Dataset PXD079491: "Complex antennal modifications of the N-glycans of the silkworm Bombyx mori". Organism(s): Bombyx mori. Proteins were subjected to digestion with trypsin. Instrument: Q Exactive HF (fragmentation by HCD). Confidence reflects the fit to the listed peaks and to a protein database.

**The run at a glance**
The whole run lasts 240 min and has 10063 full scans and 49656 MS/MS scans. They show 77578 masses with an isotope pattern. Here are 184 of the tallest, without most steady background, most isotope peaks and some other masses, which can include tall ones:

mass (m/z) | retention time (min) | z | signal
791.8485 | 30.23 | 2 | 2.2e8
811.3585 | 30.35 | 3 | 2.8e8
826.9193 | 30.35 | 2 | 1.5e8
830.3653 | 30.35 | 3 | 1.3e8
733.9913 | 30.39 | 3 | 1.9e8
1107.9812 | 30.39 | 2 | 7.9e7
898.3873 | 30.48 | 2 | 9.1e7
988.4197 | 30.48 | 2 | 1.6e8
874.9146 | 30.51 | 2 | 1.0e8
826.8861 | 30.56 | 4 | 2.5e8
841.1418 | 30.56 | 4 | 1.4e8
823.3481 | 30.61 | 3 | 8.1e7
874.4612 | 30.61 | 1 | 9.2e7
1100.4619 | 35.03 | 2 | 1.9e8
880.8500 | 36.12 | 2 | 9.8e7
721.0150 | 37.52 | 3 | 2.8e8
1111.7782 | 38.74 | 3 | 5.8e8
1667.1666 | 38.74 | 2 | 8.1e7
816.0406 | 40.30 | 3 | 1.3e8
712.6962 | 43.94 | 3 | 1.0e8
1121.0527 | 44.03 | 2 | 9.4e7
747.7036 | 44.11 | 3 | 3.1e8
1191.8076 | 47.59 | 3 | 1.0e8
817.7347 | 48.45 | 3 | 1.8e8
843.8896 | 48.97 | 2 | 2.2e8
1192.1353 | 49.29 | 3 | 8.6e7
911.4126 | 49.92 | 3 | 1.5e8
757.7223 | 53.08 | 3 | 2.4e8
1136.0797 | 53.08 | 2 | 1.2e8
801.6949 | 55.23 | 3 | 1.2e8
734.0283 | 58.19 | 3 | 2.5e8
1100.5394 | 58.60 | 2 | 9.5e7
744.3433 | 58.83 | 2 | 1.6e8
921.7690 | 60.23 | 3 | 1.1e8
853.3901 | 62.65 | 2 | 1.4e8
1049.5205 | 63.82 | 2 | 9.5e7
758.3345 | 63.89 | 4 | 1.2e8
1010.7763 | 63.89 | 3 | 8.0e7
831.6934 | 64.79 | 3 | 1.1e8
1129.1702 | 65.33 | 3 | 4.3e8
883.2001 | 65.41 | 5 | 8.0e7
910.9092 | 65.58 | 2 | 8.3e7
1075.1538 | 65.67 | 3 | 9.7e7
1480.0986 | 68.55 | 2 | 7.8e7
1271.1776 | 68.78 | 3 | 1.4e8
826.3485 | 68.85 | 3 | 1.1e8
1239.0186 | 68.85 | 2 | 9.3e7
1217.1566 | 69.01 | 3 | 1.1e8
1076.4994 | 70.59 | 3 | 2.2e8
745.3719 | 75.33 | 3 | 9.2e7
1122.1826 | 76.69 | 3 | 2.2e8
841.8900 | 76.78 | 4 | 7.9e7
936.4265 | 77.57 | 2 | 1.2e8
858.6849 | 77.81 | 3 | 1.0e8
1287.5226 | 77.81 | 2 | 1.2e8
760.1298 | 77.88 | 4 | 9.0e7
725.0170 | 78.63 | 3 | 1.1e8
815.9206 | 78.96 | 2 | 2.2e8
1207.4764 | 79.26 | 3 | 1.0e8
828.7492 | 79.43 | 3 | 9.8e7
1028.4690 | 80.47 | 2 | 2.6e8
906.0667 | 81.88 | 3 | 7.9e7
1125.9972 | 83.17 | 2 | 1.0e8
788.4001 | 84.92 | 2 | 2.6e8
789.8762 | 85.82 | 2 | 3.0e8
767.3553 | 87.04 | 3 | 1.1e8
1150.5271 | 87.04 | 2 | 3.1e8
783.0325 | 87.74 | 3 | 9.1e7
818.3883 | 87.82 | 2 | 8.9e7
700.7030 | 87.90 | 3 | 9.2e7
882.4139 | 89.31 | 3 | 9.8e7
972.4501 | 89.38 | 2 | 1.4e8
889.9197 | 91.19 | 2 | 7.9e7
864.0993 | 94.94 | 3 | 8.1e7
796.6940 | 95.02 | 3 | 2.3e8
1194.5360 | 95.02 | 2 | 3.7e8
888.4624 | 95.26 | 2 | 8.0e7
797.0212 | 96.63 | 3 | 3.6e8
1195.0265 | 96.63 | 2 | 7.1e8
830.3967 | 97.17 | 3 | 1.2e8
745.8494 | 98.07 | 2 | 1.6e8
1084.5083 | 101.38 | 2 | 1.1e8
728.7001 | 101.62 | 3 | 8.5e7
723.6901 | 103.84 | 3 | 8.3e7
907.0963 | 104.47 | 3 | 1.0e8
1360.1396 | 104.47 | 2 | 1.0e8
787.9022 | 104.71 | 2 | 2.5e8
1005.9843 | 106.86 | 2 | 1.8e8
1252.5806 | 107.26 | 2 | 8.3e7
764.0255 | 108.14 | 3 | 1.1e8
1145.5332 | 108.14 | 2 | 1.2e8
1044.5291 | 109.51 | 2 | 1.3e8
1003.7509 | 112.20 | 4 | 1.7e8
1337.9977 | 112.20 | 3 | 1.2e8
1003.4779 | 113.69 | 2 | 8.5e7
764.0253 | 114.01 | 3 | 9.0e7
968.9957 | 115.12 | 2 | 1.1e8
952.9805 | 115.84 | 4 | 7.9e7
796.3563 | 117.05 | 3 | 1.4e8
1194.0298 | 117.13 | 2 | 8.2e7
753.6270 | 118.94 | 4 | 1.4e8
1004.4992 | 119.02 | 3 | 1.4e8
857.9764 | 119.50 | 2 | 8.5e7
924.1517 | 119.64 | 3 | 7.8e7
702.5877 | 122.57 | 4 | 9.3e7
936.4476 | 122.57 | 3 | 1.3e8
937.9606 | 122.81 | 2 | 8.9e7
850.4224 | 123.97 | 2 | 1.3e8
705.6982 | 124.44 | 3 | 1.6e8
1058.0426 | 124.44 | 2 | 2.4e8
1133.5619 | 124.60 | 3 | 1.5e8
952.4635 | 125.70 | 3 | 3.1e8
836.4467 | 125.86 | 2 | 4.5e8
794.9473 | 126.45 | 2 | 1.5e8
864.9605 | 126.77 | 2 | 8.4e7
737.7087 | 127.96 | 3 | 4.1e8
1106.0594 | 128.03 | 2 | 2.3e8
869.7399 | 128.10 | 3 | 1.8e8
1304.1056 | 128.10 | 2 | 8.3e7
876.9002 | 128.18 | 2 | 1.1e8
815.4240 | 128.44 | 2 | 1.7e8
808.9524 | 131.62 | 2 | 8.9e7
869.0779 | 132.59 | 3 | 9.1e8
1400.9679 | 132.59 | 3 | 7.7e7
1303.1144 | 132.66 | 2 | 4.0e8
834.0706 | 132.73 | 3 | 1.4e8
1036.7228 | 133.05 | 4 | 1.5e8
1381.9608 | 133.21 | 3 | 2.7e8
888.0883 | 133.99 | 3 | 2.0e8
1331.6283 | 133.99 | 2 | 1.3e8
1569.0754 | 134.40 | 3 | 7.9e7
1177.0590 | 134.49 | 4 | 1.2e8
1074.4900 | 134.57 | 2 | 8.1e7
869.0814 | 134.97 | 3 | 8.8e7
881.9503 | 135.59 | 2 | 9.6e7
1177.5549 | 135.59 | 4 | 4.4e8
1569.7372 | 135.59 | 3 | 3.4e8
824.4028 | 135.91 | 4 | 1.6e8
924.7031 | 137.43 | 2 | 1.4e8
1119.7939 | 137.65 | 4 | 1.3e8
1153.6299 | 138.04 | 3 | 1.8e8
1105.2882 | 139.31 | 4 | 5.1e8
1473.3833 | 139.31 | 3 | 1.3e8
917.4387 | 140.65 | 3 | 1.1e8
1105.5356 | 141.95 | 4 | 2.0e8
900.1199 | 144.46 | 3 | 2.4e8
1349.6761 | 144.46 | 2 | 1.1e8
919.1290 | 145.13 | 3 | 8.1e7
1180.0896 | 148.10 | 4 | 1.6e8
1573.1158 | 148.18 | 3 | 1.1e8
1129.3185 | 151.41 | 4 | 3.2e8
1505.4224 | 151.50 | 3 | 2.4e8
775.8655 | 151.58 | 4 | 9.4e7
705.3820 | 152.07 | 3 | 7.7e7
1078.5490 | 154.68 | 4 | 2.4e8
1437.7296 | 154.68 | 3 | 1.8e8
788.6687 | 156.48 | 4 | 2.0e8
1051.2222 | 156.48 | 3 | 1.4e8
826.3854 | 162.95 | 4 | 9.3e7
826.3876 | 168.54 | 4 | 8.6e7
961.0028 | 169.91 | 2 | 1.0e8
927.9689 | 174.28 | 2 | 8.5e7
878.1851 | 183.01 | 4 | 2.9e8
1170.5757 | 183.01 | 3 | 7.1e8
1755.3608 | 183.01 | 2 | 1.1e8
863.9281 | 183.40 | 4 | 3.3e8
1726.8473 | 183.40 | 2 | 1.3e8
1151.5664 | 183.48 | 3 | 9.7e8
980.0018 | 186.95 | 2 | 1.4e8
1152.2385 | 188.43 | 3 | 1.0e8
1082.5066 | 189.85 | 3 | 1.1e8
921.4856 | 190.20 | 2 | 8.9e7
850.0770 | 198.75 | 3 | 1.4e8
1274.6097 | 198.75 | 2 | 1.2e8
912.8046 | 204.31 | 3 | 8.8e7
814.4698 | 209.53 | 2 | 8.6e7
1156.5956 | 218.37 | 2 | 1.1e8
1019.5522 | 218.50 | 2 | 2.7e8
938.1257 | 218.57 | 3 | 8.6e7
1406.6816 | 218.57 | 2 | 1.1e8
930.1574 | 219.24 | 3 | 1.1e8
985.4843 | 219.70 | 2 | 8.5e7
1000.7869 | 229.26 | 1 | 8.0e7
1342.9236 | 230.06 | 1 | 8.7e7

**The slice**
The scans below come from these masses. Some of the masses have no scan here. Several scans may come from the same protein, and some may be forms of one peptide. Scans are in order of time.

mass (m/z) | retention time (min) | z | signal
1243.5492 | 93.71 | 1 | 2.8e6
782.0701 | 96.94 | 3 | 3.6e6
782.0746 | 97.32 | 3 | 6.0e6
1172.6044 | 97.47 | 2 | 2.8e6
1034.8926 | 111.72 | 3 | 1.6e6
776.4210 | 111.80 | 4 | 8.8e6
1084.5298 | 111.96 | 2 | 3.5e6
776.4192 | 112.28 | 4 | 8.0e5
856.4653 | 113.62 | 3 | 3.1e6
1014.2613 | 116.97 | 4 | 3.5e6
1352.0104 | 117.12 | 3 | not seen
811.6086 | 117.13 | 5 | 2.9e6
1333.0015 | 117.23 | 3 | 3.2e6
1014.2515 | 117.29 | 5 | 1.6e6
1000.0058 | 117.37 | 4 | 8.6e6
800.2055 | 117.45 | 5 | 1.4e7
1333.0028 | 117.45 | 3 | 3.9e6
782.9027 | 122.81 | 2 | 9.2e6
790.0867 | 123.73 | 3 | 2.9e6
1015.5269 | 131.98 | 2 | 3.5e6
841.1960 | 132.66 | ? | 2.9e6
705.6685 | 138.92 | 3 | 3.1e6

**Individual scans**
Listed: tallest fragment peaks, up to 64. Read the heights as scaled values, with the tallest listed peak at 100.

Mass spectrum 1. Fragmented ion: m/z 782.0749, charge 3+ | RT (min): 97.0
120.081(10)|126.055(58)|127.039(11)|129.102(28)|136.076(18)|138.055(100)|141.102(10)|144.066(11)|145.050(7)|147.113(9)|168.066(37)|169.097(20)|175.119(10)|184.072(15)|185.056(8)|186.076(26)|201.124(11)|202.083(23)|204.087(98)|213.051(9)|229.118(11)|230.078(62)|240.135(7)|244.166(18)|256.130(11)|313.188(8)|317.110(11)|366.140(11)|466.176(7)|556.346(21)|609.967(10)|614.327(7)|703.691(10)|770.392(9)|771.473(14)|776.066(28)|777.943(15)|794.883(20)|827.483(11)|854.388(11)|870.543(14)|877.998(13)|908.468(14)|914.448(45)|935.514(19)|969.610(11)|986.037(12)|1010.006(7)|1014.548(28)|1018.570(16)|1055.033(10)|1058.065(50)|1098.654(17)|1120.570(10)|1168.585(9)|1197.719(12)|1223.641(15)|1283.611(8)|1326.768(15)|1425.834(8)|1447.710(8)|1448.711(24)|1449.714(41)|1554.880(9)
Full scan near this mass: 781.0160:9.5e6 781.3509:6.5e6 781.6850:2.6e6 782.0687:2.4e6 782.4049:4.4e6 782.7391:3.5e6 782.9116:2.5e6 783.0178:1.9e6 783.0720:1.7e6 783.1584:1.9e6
First choice: NDSGTDTVEVEVEVVSKPSKPK [99%]
Protein: Hemolin (A0A8R2M820)
Explained peaks: b2 (230.078), y20^2 (1058.065), y1-H2O (129.102), y19^2 (1014.548), p-H2O^3 (776.066), a2 (202.083), y5 (556.346), y17^2 (935.514), y2 (244.166), y10 (1098.654), y12 (1326.768), y14^2 (777.943), y8 (870.543), y7 (771.473), y16^2 (877.998), y11 (1197.719), y18^2 (986.037), y15^2 (827.483), y9 (969.610), b3 (317.110), y1 (147.113), b2-NH3 (213.051), y14 (1554.880), y13 (1425.834), internal-SKP (313.188)

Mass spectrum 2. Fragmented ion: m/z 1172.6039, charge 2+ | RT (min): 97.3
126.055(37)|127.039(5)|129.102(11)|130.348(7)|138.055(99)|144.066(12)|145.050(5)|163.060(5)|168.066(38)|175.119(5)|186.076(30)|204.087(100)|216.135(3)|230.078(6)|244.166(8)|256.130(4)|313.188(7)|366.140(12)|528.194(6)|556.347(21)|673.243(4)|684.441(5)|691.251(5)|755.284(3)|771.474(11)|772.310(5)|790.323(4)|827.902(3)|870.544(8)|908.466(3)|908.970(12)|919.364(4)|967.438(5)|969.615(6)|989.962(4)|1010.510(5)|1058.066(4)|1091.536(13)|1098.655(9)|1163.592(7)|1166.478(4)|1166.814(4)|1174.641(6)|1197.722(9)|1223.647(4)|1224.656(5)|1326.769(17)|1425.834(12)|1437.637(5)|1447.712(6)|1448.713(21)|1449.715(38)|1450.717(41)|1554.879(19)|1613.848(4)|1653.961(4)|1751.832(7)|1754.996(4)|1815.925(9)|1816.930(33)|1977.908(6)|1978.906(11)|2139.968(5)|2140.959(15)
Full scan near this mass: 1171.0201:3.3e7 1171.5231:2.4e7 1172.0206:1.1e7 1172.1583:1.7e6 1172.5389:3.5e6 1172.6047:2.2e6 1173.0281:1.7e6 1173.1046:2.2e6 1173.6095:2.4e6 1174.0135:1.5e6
The same neutral mass as scan 1, at another charge and at about the same time. Recurring here: scan 1's y8, y9, y10, y11, y12, y13, y14 and y20^2.
First choice: NDSGTDTVEVEVEVVSKPSKPK [99%]
Protein: Hemolin (A0A8R2M820)
Explained peaks: y5 (556.347), y14 (1554.879), y12 (1326.769), y13 (1425.834), y1-H2O (129.102), y7 (771.474), y10 (1098.655), y11 (1197.722), y2 (244.166), y8 (870.544), p-H2O^2 (1163.592), internal-SKP (313.188), y9 (969.615), b2 (230.078), b8-H2O (772.310), b7 (691.251), y6 (684.441), y20^2 (1058.066), b7-H2O (673.243), b9 (919.364), b8 (790.323), y15 (1653.961), y16 (1754.996)

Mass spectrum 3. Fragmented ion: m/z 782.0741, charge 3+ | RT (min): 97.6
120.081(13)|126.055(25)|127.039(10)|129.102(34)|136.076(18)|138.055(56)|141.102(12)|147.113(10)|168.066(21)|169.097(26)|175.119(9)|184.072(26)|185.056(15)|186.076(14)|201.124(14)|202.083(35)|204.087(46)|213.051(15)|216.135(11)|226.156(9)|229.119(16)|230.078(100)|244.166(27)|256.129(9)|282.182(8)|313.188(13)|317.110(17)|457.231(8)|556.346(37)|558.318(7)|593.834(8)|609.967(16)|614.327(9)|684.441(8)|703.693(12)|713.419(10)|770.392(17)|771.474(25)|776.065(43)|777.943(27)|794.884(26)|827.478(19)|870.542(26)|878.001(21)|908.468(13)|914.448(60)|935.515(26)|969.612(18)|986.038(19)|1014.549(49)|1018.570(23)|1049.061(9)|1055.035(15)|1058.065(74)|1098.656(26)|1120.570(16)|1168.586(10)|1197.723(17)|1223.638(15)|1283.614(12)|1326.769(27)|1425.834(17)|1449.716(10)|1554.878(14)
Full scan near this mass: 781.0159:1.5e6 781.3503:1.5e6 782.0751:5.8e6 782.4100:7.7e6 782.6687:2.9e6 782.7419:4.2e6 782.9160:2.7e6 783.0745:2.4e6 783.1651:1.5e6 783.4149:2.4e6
The same precursor as scan 1. Shared peaks include that scan's y14, y14^2, y15^2, y16^2, y17^2, y18^2, y19^2 and y20^2.
First choice: NDSGTDTVEVEVEVVSKPSKPK [99%]
Protein: Hemolin (A0A8R2M820)
Explained peaks: b2 (230.078), y20^2 (1058.065), y19^2 (1014.549), p-H2O^3 (776.065), y5 (556.346), a2 (202.083), y1-H2O (129.102), y2 (244.166), y12 (1326.769), y14^2 (777.943), y8 (870.542), y17^2 (935.515), y10 (1098.656), y7 (771.474), y16^2 (878.001), y18^2 (986.038), y15^2 (827.478), y9 (969.612), y11 (1197.723), b3 (317.110), y13 (1425.834), internal-VE (229.119), b2-NH3 (213.051), y14 (1554.878), internal-TV (201.124), internal-SKP (313.188), internal-SK (216.135), y13^2 (713.419), y1 (147.113), y20-H2O^2 (1049.061), y2-H2O (226.156), internal-VEVE (457.231), y6 (684.441)

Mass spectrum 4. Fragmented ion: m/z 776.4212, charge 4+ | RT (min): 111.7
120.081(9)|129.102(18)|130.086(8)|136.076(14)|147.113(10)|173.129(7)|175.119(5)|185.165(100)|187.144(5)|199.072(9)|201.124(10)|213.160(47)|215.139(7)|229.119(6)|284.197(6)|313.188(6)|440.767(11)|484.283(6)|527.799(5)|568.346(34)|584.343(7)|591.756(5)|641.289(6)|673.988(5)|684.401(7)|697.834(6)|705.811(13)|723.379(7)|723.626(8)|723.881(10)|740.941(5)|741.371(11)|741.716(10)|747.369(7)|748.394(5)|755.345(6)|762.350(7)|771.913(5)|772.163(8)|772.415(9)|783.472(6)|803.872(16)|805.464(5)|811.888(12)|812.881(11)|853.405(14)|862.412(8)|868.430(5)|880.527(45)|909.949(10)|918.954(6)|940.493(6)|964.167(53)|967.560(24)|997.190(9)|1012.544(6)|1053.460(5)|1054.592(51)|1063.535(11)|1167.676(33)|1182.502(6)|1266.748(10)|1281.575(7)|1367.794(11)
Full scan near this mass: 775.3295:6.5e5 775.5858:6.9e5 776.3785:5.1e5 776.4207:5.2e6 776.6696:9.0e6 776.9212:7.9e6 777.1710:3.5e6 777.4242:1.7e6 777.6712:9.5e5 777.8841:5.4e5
First choice: IVATNEHGKDEAEVEITVLSSPSKPGGPLK [99%]
Protein: Hemolin (A0A8R2M820)
Explained peaks: a2 (185.165), y28^3 (964.167), y11 (1054.592), b2 (213.160), y9 (880.527), y6 (568.346), y12 (1167.676), y10 (967.560), y1-H2O (129.102), b15^2 (811.888), y14 (1367.794), y9^2 (440.767), y28^4 13C2 (723.881), b21^3 (741.716), internal-TV (201.124), y1 (147.113), b17-H2O^2 (909.949), y13 (1266.748), y29^3 (997.190), p-NH3^4 13C (772.415), y1-NH3 (130.086), p-NH3^4 (772.163), y28^4 13C (723.626), internal-IT (215.139), y28^4 (723.379), y14^2 (684.401), b14^2 (747.369), y12^2 (584.343), internal-TV-CO (173.129), internal-EV (229.119), internal-PSK (313.188), y27^3 (940.493), y10^2 (484.283), b3 (284.197), b17^2 (918.954), b13^2 (697.834), y8 (783.472), y16^2 (805.464), y15^2 (740.941), b16^2 (868.430), y11^2 (527.799), internal-IT-CO (187.144), p-H2O^4 (771.913)

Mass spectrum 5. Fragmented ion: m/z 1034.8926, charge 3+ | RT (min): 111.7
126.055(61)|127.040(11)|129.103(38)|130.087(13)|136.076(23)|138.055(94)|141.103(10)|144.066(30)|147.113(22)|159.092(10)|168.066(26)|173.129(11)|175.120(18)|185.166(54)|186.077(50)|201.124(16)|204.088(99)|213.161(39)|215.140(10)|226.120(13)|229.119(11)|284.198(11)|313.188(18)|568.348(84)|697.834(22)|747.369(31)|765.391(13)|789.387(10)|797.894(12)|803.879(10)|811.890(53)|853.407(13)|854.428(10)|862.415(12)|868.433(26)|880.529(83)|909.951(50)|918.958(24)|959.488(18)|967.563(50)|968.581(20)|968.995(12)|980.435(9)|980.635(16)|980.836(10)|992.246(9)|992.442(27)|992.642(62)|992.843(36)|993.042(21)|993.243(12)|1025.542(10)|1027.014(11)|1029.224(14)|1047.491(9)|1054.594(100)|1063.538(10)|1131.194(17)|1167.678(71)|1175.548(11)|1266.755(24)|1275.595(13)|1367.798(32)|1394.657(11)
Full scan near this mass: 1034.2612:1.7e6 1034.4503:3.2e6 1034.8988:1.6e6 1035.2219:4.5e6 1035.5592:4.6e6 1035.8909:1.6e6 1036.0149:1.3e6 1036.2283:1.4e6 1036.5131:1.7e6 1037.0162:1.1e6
The same neutral mass as scan 4, at another charge and at about the same time. Recurring here: that scan's y1, y6, y9, y10, y11, y12, y13 and y14.
First choice: IVATNEHGKDEAEVEITVLSSPSKPGGPLK [90%]
Protein: Hemolin (A0A8R2M820)
Explained peaks: y11 (1054.594), y6 (568.348), y9 (880.529), y12 (1167.678), a2 (185.166), b15^2 (811.890), y10 (967.563), b17-H2O^2 (909.951), b2 (213.161), y1-H2O (129.103), y14 (1367.798), b14^2 (747.369), b16^2 (868.433), y13 (1266.755), b17^2 (918.958), b13^2 (697.834), y1 (147.113), b18-H2O^2 (959.488), internal-PSK (313.188), internal-TV (201.124), y1-NH3 (130.087), b7 (765.391), internal-TV-CO (173.129), internal-EV (229.119), b3 (284.198), b13 (1394.657), internal-IT (215.140)

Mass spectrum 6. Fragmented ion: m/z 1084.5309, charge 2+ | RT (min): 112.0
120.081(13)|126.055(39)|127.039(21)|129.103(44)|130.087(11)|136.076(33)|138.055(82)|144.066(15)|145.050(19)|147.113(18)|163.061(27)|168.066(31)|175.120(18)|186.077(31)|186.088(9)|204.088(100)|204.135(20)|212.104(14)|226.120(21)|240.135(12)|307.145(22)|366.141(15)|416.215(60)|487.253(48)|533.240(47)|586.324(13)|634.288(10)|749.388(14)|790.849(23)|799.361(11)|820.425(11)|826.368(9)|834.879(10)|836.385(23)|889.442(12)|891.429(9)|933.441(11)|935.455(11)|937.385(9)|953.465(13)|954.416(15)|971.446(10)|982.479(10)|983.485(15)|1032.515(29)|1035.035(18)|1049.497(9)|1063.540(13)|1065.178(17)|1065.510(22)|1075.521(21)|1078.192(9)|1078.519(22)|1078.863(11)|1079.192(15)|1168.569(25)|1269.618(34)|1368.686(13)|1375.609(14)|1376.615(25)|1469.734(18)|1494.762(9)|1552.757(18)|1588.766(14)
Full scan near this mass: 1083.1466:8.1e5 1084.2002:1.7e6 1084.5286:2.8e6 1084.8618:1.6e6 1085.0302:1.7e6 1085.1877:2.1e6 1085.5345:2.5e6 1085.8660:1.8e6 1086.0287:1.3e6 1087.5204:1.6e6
First choice: EKYGQWQEALVTTTPEC(+57.02)K [90%]
Protein: Hemolin (A0A8R2M820)
Explained peaks: y4 (533.240), y1-H2O (129.103), immonium Y (136.076), y7 (836.385), y2 (307.145), p-H2O^2 (1075.521), y1 (147.113), b2-H2O (240.135), y8 (935.455), y1-NH3 (130.087), y5 (634.288)

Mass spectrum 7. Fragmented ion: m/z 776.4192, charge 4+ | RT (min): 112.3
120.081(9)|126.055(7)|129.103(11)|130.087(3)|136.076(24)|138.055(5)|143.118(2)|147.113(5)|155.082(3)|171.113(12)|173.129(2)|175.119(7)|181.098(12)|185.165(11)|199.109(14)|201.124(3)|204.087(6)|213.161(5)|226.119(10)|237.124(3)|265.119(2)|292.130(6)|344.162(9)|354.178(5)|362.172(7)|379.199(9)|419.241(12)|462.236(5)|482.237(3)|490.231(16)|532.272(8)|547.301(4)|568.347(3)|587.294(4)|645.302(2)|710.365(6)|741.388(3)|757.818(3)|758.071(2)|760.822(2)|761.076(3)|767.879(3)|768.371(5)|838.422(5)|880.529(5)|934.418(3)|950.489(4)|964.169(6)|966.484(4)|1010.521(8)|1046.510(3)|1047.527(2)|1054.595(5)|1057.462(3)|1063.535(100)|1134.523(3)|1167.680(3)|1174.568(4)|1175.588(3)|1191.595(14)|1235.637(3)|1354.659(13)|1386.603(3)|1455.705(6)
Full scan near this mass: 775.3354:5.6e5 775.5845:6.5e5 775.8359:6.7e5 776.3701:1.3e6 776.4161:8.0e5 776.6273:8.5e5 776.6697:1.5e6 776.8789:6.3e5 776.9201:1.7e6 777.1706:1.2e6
The same precursor as scan 4. Recurring here: that scan's b2, y1, y6, y9, y11, y12 and y28^3.
First choice: IVATNEHGKDEAEVEITVLSSPSKPGGPLK [90%]
Protein: Hemolin (A0A8R2M820)
Explained peaks: y1-H2O (129.103), a2 (185.165), y28^3 (964.169), y11 (1054.595), b2 (213.161), y1 (147.113), y9 (880.529), y6 (568.347), y1-NH3 (130.087), y12 (1167.680), b10-H2O (1047.527)

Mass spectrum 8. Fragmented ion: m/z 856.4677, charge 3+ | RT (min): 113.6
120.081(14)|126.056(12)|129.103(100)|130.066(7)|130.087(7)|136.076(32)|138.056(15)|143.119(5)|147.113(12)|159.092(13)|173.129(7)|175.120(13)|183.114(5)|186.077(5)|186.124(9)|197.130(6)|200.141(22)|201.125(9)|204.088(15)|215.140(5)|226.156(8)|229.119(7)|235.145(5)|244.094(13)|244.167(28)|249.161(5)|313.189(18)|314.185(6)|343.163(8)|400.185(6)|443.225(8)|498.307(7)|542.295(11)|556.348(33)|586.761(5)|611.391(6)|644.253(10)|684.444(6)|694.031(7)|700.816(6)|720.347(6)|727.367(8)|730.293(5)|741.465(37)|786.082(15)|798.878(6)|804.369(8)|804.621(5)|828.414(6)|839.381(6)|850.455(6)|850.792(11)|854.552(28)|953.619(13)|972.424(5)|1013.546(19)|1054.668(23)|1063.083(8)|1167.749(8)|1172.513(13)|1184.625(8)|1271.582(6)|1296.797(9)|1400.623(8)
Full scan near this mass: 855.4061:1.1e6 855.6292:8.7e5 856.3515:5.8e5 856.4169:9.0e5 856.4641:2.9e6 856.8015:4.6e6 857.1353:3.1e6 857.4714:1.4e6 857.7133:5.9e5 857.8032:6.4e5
First choice: AKNEVGEDEAEVEITVLGKPSKPK [99%]
Protein: Hemolin (A0A8R2M820)
Explained peaks: y1-H2O (129.103), y7 (741.465), y5 (556.348), y8 (854.552), y2 (244.167), y10 (1054.668), b2 (200.141), y19^2 (1013.546), internal-KPS (313.189), b11 (1172.513), internal-NE (244.094), y9 (953.619), y1 (147.113), b5 (542.295), p-NH3^3 (850.792), internal-TV (201.125), y12 (1296.797), internal-GK (186.124), y11 (1167.749), y22^2 (1184.625), y20^2 (1063.083), internal-NEV (343.163), b13 (1400.623), y2-H2O (226.156), b4 (443.225), internal-TV-CO (173.129), internal-EV (229.119), y1-NH3 (130.087), b13^2 (700.816), b12 (1271.582), b3 (314.185), y6 (684.444), internal-NEVG (400.185), b15-H2O^2 (798.878), p-H2O^3 (850.455), internal-IT-H2O (197.130), b2-NH3 (183.114), b11^2 (586.761), b9 (972.424), internal-IT (215.140)

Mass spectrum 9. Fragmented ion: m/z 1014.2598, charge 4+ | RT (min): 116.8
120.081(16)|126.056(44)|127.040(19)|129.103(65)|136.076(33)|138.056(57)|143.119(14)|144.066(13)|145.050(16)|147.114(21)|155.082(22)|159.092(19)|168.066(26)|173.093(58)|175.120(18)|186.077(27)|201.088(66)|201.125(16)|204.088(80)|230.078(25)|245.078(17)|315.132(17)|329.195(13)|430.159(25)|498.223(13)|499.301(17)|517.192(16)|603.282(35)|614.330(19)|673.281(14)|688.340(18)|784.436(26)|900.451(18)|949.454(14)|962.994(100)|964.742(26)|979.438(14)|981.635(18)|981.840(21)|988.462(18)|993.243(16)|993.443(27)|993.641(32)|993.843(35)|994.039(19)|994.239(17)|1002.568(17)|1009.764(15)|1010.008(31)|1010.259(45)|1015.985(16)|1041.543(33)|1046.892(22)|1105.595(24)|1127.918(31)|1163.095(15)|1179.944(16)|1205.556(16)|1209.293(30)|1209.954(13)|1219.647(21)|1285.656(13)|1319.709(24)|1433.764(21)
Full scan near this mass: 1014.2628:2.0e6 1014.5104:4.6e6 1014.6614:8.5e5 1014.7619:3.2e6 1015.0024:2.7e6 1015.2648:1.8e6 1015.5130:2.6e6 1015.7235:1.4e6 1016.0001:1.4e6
First choice: AENDSGVDEATVEVTVLDKPGKPEGPLEVSDVH(+57.02)AEHVK [15%]; alternatively AENDSGVDEATVEVTVLDKPGKPEGPLEVSDVHAEH(+57.02)VK [15%]
Positional isomers that this scan does not fully resolve.
Protein: Hemolin (A0A8R2M820), if the peptide is right
Explained peaks for the first candidate: b2 (201.088), y1-H2O (129.103), a2 (173.093), p-NH3^4 13C (1010.259), y19^2 (1041.543), p-NH3^4 (1010.008), y31^3 (1127.918), b4 (430.159), y24^2 (1319.709), y20^2 (1105.595), y26^2 (1433.764), y22^2 (1219.647), y1 (147.114), y16^2 (900.451), b3 (315.132), b5 (517.192), y33^3 (1179.944), y21^2 (1163.095), p-H2O^4 (1009.764), b7 (673.281)

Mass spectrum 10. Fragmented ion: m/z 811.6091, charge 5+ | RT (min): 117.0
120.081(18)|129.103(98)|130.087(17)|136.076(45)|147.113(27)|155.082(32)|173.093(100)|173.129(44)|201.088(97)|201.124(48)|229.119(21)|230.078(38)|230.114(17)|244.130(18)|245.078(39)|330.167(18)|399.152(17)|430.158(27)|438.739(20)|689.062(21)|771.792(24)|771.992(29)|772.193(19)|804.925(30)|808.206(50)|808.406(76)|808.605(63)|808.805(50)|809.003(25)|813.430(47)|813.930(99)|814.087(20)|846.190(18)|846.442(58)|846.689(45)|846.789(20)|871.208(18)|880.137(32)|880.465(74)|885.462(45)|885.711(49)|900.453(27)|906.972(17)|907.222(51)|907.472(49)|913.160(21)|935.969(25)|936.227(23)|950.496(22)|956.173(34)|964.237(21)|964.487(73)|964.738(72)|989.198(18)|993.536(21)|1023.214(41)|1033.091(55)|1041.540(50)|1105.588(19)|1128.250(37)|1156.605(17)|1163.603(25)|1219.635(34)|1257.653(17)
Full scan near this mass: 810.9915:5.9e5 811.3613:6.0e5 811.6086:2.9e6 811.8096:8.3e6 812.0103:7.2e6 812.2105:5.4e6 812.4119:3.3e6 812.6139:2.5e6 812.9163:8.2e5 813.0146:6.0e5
First choice: AENDSGVDEATVEVTVLDKPGKPEGPLEVSDVH(+57.02)AEHVK [15%]; alternatively AENDSGVDEATVEVTVLDKPGKPEGPLEVSDVHAEH(+57.02)VK [15%]
Positional isomers that this scan does not fully resolve.
Protein: Hemolin (A0A8R2M820), if the peptide is right
Explained peaks for the first candidate: a2 (173.093), y1-H2O (129.103), b2 (201.088), p-NH3^5 13C (808.406), y24^3 13C (880.465), p-NH3^5 13C2 (808.605), p-NH3^5 (808.206), p-NH3^5 13C3 (808.805), y19^2 (1041.540), y22^3 (813.430), y26^3 (956.173), y22^2 (1219.635), y24^3 (880.137), y16^2 (900.453), y1 (147.113), b4 (430.158), y25^3 (913.160), y7^2 (438.739), y20^2 (1105.588), internal-SGV (244.130), y27^3 (989.198), internal-TVE (330.167), y1-NH3 (130.087)

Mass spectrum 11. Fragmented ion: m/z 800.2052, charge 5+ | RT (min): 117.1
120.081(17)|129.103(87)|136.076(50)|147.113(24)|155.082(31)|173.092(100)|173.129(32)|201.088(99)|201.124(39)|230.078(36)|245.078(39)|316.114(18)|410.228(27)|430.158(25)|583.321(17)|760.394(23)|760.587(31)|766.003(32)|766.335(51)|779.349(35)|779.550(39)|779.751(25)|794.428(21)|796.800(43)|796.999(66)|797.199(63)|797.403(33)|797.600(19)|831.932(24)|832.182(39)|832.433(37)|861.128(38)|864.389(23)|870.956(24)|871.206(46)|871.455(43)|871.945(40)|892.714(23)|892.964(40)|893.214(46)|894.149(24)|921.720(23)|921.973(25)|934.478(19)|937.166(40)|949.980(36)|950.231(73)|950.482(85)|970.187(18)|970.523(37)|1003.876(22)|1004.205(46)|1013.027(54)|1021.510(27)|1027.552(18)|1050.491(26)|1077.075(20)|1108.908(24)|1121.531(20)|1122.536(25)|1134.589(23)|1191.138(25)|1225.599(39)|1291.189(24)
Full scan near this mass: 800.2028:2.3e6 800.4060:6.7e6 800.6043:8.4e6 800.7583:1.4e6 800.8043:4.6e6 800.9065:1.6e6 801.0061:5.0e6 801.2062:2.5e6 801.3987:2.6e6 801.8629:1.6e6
First choice: AENDSGVDEATVEVTVLDKPGKPEGPLEVSDVHAEHVK [99%]
Protein: Hemolin (A0A8R2M820)
Explained peaks: a2 (173.092), b2 (201.088), y1-H2O (129.103), p-NH3^5 13C (796.999), p-NH3^5 13C2 (797.199), y19^2 (1013.027), y28^3 13C (1004.205), p-NH3^5 (796.800), y16^2 (871.945), y26^3 (937.166), y24^3 (861.128), y27^3 13C (970.523), p-NH3^5 13C3 (797.403), y9 (1021.510), y7^2 (410.228), y22^2 (1191.138), b4 (430.158), y24^2 (1291.189), y1 (147.113), y25^3 (894.149), y31^3 (1108.908), y21^2 (1134.589), y28^3 (1003.876), y22^3 (794.428), y20^2 (1077.075), y8 (934.478), y27^3 (970.187), y29^3 (1027.552), internal-DEA (316.114), y5 (583.321)

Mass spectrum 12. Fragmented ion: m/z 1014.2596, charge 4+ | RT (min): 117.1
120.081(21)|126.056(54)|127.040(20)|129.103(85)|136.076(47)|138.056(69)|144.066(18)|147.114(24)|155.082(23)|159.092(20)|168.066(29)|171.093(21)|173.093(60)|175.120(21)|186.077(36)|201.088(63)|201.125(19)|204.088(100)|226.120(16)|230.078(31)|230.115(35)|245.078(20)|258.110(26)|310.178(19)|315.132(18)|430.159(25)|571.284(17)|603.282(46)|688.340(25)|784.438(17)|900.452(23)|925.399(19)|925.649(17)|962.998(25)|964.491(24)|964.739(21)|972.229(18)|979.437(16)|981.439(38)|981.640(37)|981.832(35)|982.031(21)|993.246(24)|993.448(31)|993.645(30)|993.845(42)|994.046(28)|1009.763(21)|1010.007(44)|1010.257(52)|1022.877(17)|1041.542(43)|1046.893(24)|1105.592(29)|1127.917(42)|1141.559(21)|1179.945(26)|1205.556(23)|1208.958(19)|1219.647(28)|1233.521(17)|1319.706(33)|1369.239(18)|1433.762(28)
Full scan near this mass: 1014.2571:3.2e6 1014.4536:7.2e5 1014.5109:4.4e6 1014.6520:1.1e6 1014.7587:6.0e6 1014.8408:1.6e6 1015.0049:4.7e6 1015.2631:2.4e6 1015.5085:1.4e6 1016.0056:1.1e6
First choice: AENDSGVDEATVEVTVLDKPGKPEGPLEVSDVH(+57.02)AEHVK [15%]; alternatively AENDSGVDEATVEVTVLDKPGKPEGPLEVSDVHAEH(+57.02)VK [15%]
Positional isomers that this scan does not fully resolve.
Protein: Hemolin (A0A8R2M820), if the peptide is right
Explained peaks for the first candidate: y1-H2O (129.103), b2 (201.088), a2 (173.093), p-NH3^4 13C (1010.257), p-NH3^4 (1010.007), y19^2 (1041.542), y31^3 (1127.917), y24^2 (1319.706), y20^2 (1105.592), y26^2 (1433.762), y22^2 (1219.647), y33^3 (1179.945), b4 (430.159), y1 (147.114), y17^2 (964.491), y16^2 (900.452), p-H2O^4 (1009.763), y34^3 (1208.958), b3 (315.132), y25^2 (1369.239), y28^3 (1022.877)

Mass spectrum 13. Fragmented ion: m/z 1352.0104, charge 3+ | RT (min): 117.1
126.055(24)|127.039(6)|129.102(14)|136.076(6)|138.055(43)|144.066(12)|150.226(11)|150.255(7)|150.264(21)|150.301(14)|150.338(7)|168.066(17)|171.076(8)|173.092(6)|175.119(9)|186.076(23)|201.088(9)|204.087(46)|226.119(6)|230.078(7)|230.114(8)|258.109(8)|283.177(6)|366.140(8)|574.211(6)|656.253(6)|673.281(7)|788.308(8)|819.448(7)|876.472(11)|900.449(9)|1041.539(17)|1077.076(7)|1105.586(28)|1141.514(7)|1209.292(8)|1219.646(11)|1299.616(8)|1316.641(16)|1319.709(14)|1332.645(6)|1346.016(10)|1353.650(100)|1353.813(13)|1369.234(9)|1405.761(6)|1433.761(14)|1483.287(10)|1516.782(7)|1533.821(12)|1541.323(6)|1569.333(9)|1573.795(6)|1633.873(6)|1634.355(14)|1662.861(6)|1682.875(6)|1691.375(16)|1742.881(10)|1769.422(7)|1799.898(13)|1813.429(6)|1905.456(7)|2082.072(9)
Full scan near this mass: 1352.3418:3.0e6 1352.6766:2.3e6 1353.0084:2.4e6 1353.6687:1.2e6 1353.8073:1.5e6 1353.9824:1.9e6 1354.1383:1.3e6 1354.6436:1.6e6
First choice: AENDSGVDEATVEVTVLDKPGKPEGPLEVSDVHAEH(+57.02)VK [15%]; alternatively AENDSGVDEATVEVTVLDKPGKPEGPLEVSDVH(+57.02)AEHVK [15%]
Positional isomers that this scan does not fully resolve.
Protein: Hemolin (A0A8R2M820), if the peptide is right
Explained peaks for the first candidate: y20^2 (1105.586), y19^2 (1041.539), y31^2 (1691.375), y24^2 (1319.709), y1-H2O (129.102), y26^2 (1433.761), y16 (1799.898), y28^2 (1533.821), y7 (876.472), y22^2 (1219.646), y27^2 (1483.287), p-H2O^3 (1346.016), y25^2 (1369.234), y19 (2082.072), y29^2 (1569.333), y16^2 (900.449), b2 (201.088), b8 (788.308), b7 (673.281), y13 (1516.782), y33^2 (1769.422), a2 (173.092), y31-NH3^2 (1682.875), internal-KPG (283.177), b6 (574.211), b7-NH3 (656.253), y14 (1573.795), y30^2 (1633.873)

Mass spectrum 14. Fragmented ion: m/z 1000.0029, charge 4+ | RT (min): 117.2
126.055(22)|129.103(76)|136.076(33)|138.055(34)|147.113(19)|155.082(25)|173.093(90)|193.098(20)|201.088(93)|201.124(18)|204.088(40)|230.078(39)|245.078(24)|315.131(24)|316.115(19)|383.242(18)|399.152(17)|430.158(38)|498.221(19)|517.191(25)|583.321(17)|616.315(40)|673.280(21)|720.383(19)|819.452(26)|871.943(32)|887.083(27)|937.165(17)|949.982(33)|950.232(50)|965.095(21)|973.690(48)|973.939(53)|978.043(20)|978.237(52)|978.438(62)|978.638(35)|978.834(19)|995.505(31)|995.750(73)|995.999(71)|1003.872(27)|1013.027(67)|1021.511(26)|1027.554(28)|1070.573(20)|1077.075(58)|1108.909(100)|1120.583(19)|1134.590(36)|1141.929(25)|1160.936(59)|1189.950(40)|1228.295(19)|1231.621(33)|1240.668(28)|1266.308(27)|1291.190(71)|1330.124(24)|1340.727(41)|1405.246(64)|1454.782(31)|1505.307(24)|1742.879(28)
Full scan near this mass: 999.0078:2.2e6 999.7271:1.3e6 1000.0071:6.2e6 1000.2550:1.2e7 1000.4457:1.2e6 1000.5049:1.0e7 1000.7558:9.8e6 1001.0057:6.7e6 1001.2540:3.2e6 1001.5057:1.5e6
Same neutral mass as scan 11, in a different charge state and at about the same time. Shared peaks include that scan's y19^2, y20^2, y21^2, y24^2, y26^3, y28^3, y29^3 and y31^3.
First choice: AENDSGVDEATVEVTVLDKPGKPEGPLEVSDVHAEHVK [99%]
Protein: Hemolin (A0A8R2M820)
Explained peaks: y31^3 (1108.909), b2 (201.088), a2 (173.093), y1-H2O (129.103), p-NH3^4 (995.750), p-NH3^4 13C (995.999), y24^2 (1291.190), y19^2 (1013.027), y26^2 (1405.246), y33^3 (1160.936), y20^2 (1077.075), y36^4 13C (950.232), y25^2 (1340.727), y11-H2O^2 (616.315), y34^3 (1189.950), internal-ND (230.078), b4 (430.158), y21^2 (1134.590), y11-H2O (1231.621), y36^4 (949.982), y16^2 (871.943), p-H2O^4 (995.505), y27^2 (1454.782), y23^2 (1240.668), y29^3 (1027.554), y16 (1742.879), y28^3 (1003.872), y36^3 (1266.308), y9 (1021.511), y7 (819.452), y32^3 (1141.929), b5 (517.191), internal-PG (155.082), b3 (315.131), y28^2 (1505.307), internal-DE (245.078), b7 (673.280), y30^3 (1070.573), y1 (147.113), y10 (1120.583), internal-DEA (316.115), y6 (720.383), y35^3 (1228.295), internal-TV (201.124), y3 (383.242), y5 (583.321), y26^3 (937.165)

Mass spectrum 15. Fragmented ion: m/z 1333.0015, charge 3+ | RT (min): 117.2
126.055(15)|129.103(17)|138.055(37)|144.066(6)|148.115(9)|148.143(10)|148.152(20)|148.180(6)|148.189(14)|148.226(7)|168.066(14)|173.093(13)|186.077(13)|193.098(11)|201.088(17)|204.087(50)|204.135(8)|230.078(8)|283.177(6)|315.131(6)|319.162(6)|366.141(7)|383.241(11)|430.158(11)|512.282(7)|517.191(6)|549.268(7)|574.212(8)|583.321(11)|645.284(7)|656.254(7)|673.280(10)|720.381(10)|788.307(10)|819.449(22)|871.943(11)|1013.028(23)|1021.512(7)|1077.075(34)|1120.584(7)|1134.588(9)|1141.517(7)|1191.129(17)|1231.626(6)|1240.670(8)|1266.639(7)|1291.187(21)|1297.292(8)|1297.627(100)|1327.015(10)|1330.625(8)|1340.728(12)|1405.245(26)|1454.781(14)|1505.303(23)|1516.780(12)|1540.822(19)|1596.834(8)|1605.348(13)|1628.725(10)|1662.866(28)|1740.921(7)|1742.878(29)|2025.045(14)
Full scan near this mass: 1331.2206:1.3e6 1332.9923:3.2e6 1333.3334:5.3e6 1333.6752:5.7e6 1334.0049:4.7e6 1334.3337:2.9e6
The same neutral mass as scan 14, at another charge and at about the same time. Shared peaks include that scan's y20^2, y21^2, y23^2, y24^2, y25^2, y26^2, y27^2 and y28^2.
First choice: AENDSGVDEATVEVTVLDKPGKPEGPLEVSDVHAEHVK [99%]
Protein: Hemolin (A0A8R2M820)
Explained peaks: y20^2 (1077.075), y16 (1742.878), y31^2 (1662.866), y26^2 (1405.245), y28^2 (1505.303), y19^2 (1013.028), y7 (819.449), y24^2 (1291.187), y29^2 (1540.822), y1-H2O (129.103), b2 (201.088), y22^2 (1191.129), y19 (2025.045), y27^2 (1454.781), a2 (173.093), y30^2 (1605.348), y14 (1516.780), y25^2 (1340.728), b4 (430.158), y3 (383.241), y16^2 (871.943), y5 (583.321), b8 (788.307), y6 (720.381), b7 (673.280), y21^2 (1134.588), internal-ND (230.078), b6 (574.212), y23^2 (1240.670), y30-NH3^2 (1596.834), a7 (645.284), y9 (1021.512), b7-NH3 (656.254), y4 (512.282), y10 (1120.584), b5 (517.191), internal-KPG (283.177), b3 (315.131)

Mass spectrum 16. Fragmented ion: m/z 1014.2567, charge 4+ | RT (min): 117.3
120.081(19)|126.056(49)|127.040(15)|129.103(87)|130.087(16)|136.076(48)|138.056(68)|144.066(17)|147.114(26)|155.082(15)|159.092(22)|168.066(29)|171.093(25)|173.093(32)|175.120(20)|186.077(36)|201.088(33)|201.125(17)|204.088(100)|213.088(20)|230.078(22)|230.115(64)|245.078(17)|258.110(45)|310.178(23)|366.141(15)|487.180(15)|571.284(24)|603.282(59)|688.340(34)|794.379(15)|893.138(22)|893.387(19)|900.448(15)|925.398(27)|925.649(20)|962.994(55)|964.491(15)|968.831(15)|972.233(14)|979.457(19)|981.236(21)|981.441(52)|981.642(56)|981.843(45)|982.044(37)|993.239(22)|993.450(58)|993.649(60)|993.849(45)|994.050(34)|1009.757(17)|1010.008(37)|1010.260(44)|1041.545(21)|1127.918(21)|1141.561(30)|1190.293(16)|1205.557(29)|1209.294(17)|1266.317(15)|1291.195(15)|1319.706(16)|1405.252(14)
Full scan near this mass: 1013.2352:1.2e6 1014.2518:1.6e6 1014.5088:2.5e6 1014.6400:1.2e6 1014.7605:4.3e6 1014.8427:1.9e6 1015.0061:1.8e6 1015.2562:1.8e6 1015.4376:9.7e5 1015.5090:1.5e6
First choice: (+57.02)-AENDSGVDEATVEVTVLDKPGKPEGPLEVSDVHAEHVK [15%]; alternatively AENDSGVDEATVEVTVLDKPGKPEGPLEVSDVH(+57.02)AEHVK [10%]; alternatively AENDSGVDEATVEVTVLDKPGKPEGPLEVSDVHAEH(+57.02)VK [10%]
Positional isomers that this scan does not fully resolve.
Protein: Hemolin (A0A8R2M820), if the peptide is right
Explained peaks for the first candidate: y1-H2O (129.103), a2 (230.115), b2 (258.110), p-NH3^4 13C (1010.260), p-NH3^4 (1010.008), y1 (147.114), p-H2O^4 (1009.757), y1-NH3 (130.087), y36^3 (1266.317), b4 (487.180), y18^2 (964.491), y24^2 (1291.195), y26^2 (1405.252)

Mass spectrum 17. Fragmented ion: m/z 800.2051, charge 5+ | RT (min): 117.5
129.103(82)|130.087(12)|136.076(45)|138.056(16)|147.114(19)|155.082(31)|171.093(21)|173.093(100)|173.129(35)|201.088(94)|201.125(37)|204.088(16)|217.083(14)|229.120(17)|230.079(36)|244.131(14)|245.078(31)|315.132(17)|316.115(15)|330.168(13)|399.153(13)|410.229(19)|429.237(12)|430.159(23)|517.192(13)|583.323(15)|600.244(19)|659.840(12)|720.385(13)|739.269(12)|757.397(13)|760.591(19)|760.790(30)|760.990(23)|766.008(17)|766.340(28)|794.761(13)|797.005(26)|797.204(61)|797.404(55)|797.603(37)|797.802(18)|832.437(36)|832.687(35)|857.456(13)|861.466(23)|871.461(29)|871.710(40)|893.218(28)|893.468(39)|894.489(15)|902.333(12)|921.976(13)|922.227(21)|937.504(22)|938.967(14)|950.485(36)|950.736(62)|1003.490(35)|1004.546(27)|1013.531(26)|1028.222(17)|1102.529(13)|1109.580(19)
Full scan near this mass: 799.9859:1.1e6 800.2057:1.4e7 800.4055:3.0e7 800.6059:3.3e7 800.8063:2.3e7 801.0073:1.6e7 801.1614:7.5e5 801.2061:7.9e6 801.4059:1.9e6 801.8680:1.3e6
The same precursor as scan 11 and at about the same time. Recurring here: scan 11's b2, b4, y1, y5 and y7^2.
First choice: AENDSGVDEATVEVTVLDKPGKPEGPLEVSDVHAEHVK [60%]
Protein: Hemolin (A0A8R2M820), if the peptide is right
Explained peaks: a2 (173.093), b2 (201.088), y1-H2O (129.103), b4 (430.159), y7^2 (410.229), y1 (147.114), b3 (315.132), internal-DEA (316.115), y5 (583.323), internal-SGV (244.131), internal-TVE (330.168), b5 (517.192), y6 (720.385), y1-NH3 (130.087), internal-TVEV (429.237)

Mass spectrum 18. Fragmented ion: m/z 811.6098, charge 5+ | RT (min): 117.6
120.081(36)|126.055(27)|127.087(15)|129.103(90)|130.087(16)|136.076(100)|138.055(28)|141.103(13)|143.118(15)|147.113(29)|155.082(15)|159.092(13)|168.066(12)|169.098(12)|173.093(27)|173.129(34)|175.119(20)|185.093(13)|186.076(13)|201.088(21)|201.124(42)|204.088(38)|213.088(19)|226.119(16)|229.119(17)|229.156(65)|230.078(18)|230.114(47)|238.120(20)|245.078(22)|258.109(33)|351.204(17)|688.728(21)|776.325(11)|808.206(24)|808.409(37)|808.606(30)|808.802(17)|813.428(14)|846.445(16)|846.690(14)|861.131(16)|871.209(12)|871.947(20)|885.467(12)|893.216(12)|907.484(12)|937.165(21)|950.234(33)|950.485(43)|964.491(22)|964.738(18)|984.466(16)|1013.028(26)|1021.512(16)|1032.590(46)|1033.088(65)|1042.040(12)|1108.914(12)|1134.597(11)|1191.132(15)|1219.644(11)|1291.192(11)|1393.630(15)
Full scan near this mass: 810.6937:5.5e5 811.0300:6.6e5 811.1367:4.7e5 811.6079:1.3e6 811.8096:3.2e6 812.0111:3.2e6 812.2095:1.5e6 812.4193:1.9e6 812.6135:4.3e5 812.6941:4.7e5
First choice: no reliable match

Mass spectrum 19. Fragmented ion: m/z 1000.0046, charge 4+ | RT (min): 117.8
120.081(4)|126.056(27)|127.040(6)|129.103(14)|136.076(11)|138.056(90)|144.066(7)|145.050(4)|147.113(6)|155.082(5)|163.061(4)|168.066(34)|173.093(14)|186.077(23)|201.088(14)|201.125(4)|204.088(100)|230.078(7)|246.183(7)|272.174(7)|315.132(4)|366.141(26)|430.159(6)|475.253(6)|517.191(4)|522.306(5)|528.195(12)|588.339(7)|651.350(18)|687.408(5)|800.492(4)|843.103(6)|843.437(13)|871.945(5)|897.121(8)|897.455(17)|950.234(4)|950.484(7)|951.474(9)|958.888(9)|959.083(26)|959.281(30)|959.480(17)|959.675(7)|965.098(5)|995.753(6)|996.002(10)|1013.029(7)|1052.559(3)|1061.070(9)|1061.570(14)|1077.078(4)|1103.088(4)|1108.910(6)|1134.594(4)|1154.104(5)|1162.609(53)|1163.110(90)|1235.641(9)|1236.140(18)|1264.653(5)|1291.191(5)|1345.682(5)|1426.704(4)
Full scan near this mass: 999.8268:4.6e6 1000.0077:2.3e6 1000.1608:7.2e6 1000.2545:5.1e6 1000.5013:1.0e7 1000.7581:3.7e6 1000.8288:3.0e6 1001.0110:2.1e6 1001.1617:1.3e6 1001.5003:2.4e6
Same neutral mass as scan 11, in a different charge state. The peaks in common include scan 11's b4, y1, y16^2, y19^2, y20^2, y21^2, y24^2 and y31^3.
First choice: AENDSGVDEATVEVTVLDKPGKPEGPLEVSDVHAEHVK [90%]
Protein: Hemolin (A0A8R2M820)
Explained peaks: b2 (201.088), a2 (173.093), y1-H2O (129.103), p-NH3^4 13C (996.002), y19^2 (1013.029), y2 (246.183), p-NH3^4 (995.753), y31^3 (1108.910), b4 (430.159), y1 (147.113), y12-NH3 (1345.682), y24^2 (1291.191), y16^2 (871.945), y20^2 (1077.078), b5 (517.191), b3 (315.132), y21^2 (1134.594)

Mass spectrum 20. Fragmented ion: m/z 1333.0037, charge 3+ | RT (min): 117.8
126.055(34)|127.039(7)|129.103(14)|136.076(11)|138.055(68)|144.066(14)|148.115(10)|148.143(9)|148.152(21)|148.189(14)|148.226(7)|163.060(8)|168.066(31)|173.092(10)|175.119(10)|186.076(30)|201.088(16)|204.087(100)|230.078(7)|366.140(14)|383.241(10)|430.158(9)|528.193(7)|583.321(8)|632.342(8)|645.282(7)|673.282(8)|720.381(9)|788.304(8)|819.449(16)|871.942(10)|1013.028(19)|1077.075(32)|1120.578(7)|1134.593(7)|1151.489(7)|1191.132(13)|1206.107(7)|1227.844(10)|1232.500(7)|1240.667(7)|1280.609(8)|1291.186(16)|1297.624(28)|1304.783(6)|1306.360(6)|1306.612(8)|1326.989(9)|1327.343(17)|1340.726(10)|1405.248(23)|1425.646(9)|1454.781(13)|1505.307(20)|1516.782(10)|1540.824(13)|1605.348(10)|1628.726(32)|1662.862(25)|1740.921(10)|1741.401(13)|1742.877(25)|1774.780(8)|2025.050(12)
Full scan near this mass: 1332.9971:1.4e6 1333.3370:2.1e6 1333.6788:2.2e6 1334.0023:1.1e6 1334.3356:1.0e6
The same neutral mass as scan 19, at another charge and at about the same time. The peaks in common include scan 19's b2, b4, y16^2, y19^2, y20^2, y21^2 and y24^2.
First choice: AENDSGVDEATVEVTVLDKPGKPEGPLEVSDVHAEHVK [99%]
Protein: Hemolin (A0A8R2M820)
Explained peaks: y20^2 (1077.075), y16 (1742.877), y31^2 (1662.862), y26^2 (1405.248), y28^2 (1505.307), y19^2 (1013.028), y7 (819.449), y24^2 (1291.186), b2 (201.088), y1-H2O (129.103), y29^2 (1540.824), y22^2 (1191.132), y27^2 (1454.781), y19 (2025.050), a2 (173.092), y16^2 (871.942), y14 (1516.782), y25^2 (1340.726), y30^2 (1605.348), y3 (383.241), b4 (430.158), p-H2O^3 (1326.989), y6 (720.381), y5 (583.321), b8 (788.304), b7 (673.282), y21^2 (1134.593), y10 (1120.578), internal-ND (230.078), y23^2 (1240.667), a7 (645.282)

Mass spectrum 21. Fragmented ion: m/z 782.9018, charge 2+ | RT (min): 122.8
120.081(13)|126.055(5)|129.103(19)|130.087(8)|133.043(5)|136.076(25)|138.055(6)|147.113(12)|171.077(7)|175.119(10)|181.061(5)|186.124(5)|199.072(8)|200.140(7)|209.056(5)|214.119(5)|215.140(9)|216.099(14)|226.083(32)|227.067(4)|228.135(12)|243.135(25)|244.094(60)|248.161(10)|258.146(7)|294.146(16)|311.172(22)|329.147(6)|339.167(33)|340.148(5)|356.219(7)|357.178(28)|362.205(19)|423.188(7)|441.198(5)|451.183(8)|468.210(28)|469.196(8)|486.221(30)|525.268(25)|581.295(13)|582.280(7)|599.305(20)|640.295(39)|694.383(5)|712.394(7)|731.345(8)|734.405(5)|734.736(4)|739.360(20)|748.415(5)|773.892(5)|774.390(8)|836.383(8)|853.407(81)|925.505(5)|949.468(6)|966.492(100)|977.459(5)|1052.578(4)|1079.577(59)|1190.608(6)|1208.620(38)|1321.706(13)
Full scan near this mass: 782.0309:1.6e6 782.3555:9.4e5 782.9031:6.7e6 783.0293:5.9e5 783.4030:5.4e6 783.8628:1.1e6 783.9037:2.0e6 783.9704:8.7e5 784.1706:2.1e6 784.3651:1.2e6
First choice: ENLEIINVDYNTK [99%]
Protein: Hemolin (A0A8R2M820)
Explained peaks: y8 (966.492), y7 (853.407), b2 (244.094), y9 (1079.577), y5 (640.295), y10 (1208.620), b3-H2O (339.167), b2-H2O (226.083), b4 (486.221), b4-H2O (468.210), b3 (357.178), y4 (525.268), immonium Y (136.076), internal-LE (243.135), b5 (599.305), y6 (739.360), y3 (362.205), y1-H2O (129.103), a2 (216.099), y11 (1321.706), b5-H2O (581.295), internal-NL (228.135), y1 (147.113), y2 (248.161), internal-LE-CO (215.140), p-NH3^2 (774.390), b4-NH3 (469.196), y1-NH3 (130.087), y7-NH3 (836.383), b6 (712.394), b5-NH3 (582.280), internal-NL-CO (200.140), internal-LEI (356.219), y8-NH3 (949.468), internal-NVD (329.147), y10-H2O (1190.608), internal-NV (214.119), b8 (925.505), p-H2O^2 (773.892), b6-H2O (694.383), b3-NH3 (340.148), internal-NV-CO (186.124), b2-NH3 (227.067)

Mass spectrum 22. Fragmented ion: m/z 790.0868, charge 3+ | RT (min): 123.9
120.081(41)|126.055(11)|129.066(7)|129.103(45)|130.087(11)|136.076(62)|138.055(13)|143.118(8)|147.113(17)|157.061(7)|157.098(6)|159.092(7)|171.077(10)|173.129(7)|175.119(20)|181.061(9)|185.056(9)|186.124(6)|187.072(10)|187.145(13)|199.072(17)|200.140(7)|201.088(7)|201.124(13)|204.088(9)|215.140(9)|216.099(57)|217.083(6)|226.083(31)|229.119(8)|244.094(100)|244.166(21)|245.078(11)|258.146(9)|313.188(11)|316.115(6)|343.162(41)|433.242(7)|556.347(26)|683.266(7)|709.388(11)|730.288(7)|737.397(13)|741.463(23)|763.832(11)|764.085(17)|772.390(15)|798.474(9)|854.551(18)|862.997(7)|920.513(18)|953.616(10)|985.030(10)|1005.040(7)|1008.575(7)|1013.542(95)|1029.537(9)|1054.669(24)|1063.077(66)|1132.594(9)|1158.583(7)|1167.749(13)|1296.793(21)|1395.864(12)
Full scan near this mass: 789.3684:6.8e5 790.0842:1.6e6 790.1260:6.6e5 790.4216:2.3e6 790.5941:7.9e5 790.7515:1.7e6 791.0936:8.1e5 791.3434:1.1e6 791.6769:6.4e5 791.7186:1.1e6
Compared with scan 8, the neutral mass is about 199.14 Da lighter. Shared peaks include scan 8's y7, y8, y9, y10, y11, y12, y19^2 and y20^2.
First choice: NEVGEDEAEVEITVLGKPSKPK [99%]
Protein: Hemolin (A0A8R2M820)
Explained peaks: b2 (244.094), y19^2 (1013.542), y20^2 (1063.077), a2 (216.099), y1-H2O (129.103), b3 (343.162), b2-H2O (226.083), y5 (556.347), y10 (1054.669), y7 (741.463), y12 (1296.793), y2 (244.166), y17^2 (920.513), y8 (854.551), y1 (147.113), internal-TV (201.124), internal-IT-CO (187.145), y11 (1167.749), y13 (1395.864), internal-KPS (313.188), internal-ED (245.078), y1-NH3 (130.087), y18^2 (985.030), y9 (953.616), internal-GE (187.072), y15^2 (798.474), internal-IT (215.140), internal-EV (229.119), y16^2 (862.997), internal-EA (201.088), internal-TV-CO (173.129), internal-VG (157.098), internal-GK (186.124), internal-DEA (316.115), internal-ED-CO (217.083)

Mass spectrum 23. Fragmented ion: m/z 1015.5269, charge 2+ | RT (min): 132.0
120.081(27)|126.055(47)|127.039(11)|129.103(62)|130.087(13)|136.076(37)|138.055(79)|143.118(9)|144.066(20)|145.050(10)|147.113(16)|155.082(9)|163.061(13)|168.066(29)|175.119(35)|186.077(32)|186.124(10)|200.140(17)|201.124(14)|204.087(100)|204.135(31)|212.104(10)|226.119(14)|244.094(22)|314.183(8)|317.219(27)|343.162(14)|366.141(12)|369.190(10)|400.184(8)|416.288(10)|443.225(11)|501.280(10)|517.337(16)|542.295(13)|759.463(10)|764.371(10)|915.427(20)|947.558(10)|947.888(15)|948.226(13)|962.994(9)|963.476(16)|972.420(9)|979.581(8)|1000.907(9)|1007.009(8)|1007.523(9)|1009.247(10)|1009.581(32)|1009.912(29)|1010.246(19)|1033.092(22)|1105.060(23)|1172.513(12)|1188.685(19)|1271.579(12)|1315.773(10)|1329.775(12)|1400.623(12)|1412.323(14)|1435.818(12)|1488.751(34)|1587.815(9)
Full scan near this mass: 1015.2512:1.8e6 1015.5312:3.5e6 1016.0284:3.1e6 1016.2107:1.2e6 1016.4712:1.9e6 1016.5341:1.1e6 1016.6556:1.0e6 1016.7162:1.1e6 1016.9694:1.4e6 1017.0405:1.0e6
Relative to scan 8, this peptide measures about 537.34 Da lighter. The peaks in common include scan 8's b2, b3, b4, b5, b11, b12, b13 and y1. Moved by the same mass: that scan's y10 to 517.337 (y5 here), y12 to 759.463 (y7 here).
First choice: AKNEVGEDEAEVEITVLGK [99%]
Protein: Hemolin (A0A8R2M820)
Explained peaks: y1-H2O (129.103), y14 (1488.751), y2 (204.135), y3 (317.219), b2 (200.140), y5 (517.337), y1 (147.113), internal-NEV (343.162), b5 (542.295), y1-NH3 (130.087), b12 (1271.579), b11 (1172.513), b13 (1400.623), b4 (443.225), y4 (416.288), y2-H2O (186.124), y7 (759.463), y15 (1587.815), p-NH3^2 (1007.009), b3 (314.183), internal-NEVG (400.184)

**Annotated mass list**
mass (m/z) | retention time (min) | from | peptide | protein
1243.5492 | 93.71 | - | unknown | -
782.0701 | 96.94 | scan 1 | NDSGTDTVEVEVEVVSKPSKPK | Hemolin (A0A8R2M820)
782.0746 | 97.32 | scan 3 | NDSGTDTVEVEVEVVSKPSKPK | Hemolin (A0A8R2M820)
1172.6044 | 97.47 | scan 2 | NDSGTDTVEVEVEVVSKPSKPK | Hemolin (A0A8R2M820)
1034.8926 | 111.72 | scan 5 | IVATNEHGKDEAEVEITVLSSPSKPGGPLK | Hemolin (A0A8R2M820)
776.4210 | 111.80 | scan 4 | IVATNEHGKDEAEVEITVLSSPSKPGGPLK | Hemolin (A0A8R2M820)
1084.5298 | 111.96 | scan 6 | EKYGQWQEALVTTTPEC(+57.02)K | Hemolin (A0A8R2M820)
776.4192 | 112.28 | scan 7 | IVATNEHGKDEAEVEITVLSSPSKPGGPLK | Hemolin (A0A8R2M820)
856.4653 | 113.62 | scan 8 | AKNEVGEDEAEVEITVLGKPSKPK | Hemolin (A0A8R2M820)
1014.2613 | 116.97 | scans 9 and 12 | AENDSGVDEATVEVTVLDKPGKPEGPLEVSDVH(+57.02)AEHVK (only a guess) | Hemolin (A0A8R2M820), if the peptide is right
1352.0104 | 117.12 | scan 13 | AENDSGVDEATVEVTVLDKPGKPEGPLEVSDVHAEH(+57.02)VK (only a guess) | Hemolin (A0A8R2M820), if the peptide is right
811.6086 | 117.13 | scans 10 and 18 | AENDSGVDEATVEVTVLDKPGKPEGPLEVSDVH(+57.02)AEHVK (only a guess) | Hemolin (A0A8R2M820), if the peptide is right
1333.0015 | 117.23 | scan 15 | AENDSGVDEATVEVTVLDKPGKPEGPLEVSDVHAEHVK | Hemolin (A0A8R2M820)
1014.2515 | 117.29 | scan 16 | (+57.02)-AENDSGVDEATVEVTVLDKPGKPEGPLEVSDVHAEHVK (only a guess) | Hemolin (A0A8R2M820), if the peptide is right
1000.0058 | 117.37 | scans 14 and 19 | AENDSGVDEATVEVTVLDKPGKPEGPLEVSDVHAEHVK | Hemolin (A0A8R2M820)
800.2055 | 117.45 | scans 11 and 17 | AENDSGVDEATVEVTVLDKPGKPEGPLEVSDVHAEHVK | Hemolin (A0A8R2M820)
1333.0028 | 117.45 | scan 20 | AENDSGVDEATVEVTVLDKPGKPEGPLEVSDVHAEHVK | Hemolin (A0A8R2M820)
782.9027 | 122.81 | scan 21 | ENLEIINVDYNTK | Hemolin (A0A8R2M820)
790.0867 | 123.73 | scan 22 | NEVGEDEAEVEITVLGKPSKPK | Hemolin (A0A8R2M820)
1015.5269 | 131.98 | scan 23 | AKNEVGEDEAEVEITVLGK | Hemolin (A0A8R2M820)
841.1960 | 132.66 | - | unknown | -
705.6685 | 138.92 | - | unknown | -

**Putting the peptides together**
- Scans 1, 2, 3, 4, 5, 6, 7, 8, 11, 14, 15, 19, 20, 21, 22 and 23: 8 peptides of Hemolin (A0A8R2M820). These scans cover residues 3939-3968, 4100-4117, 4235-4272, 4502-4514, 4532-4555 and 4829-4850 of its 9878 residues. Scans 9, 10, 12, 13, 16 and 17 may belong here too.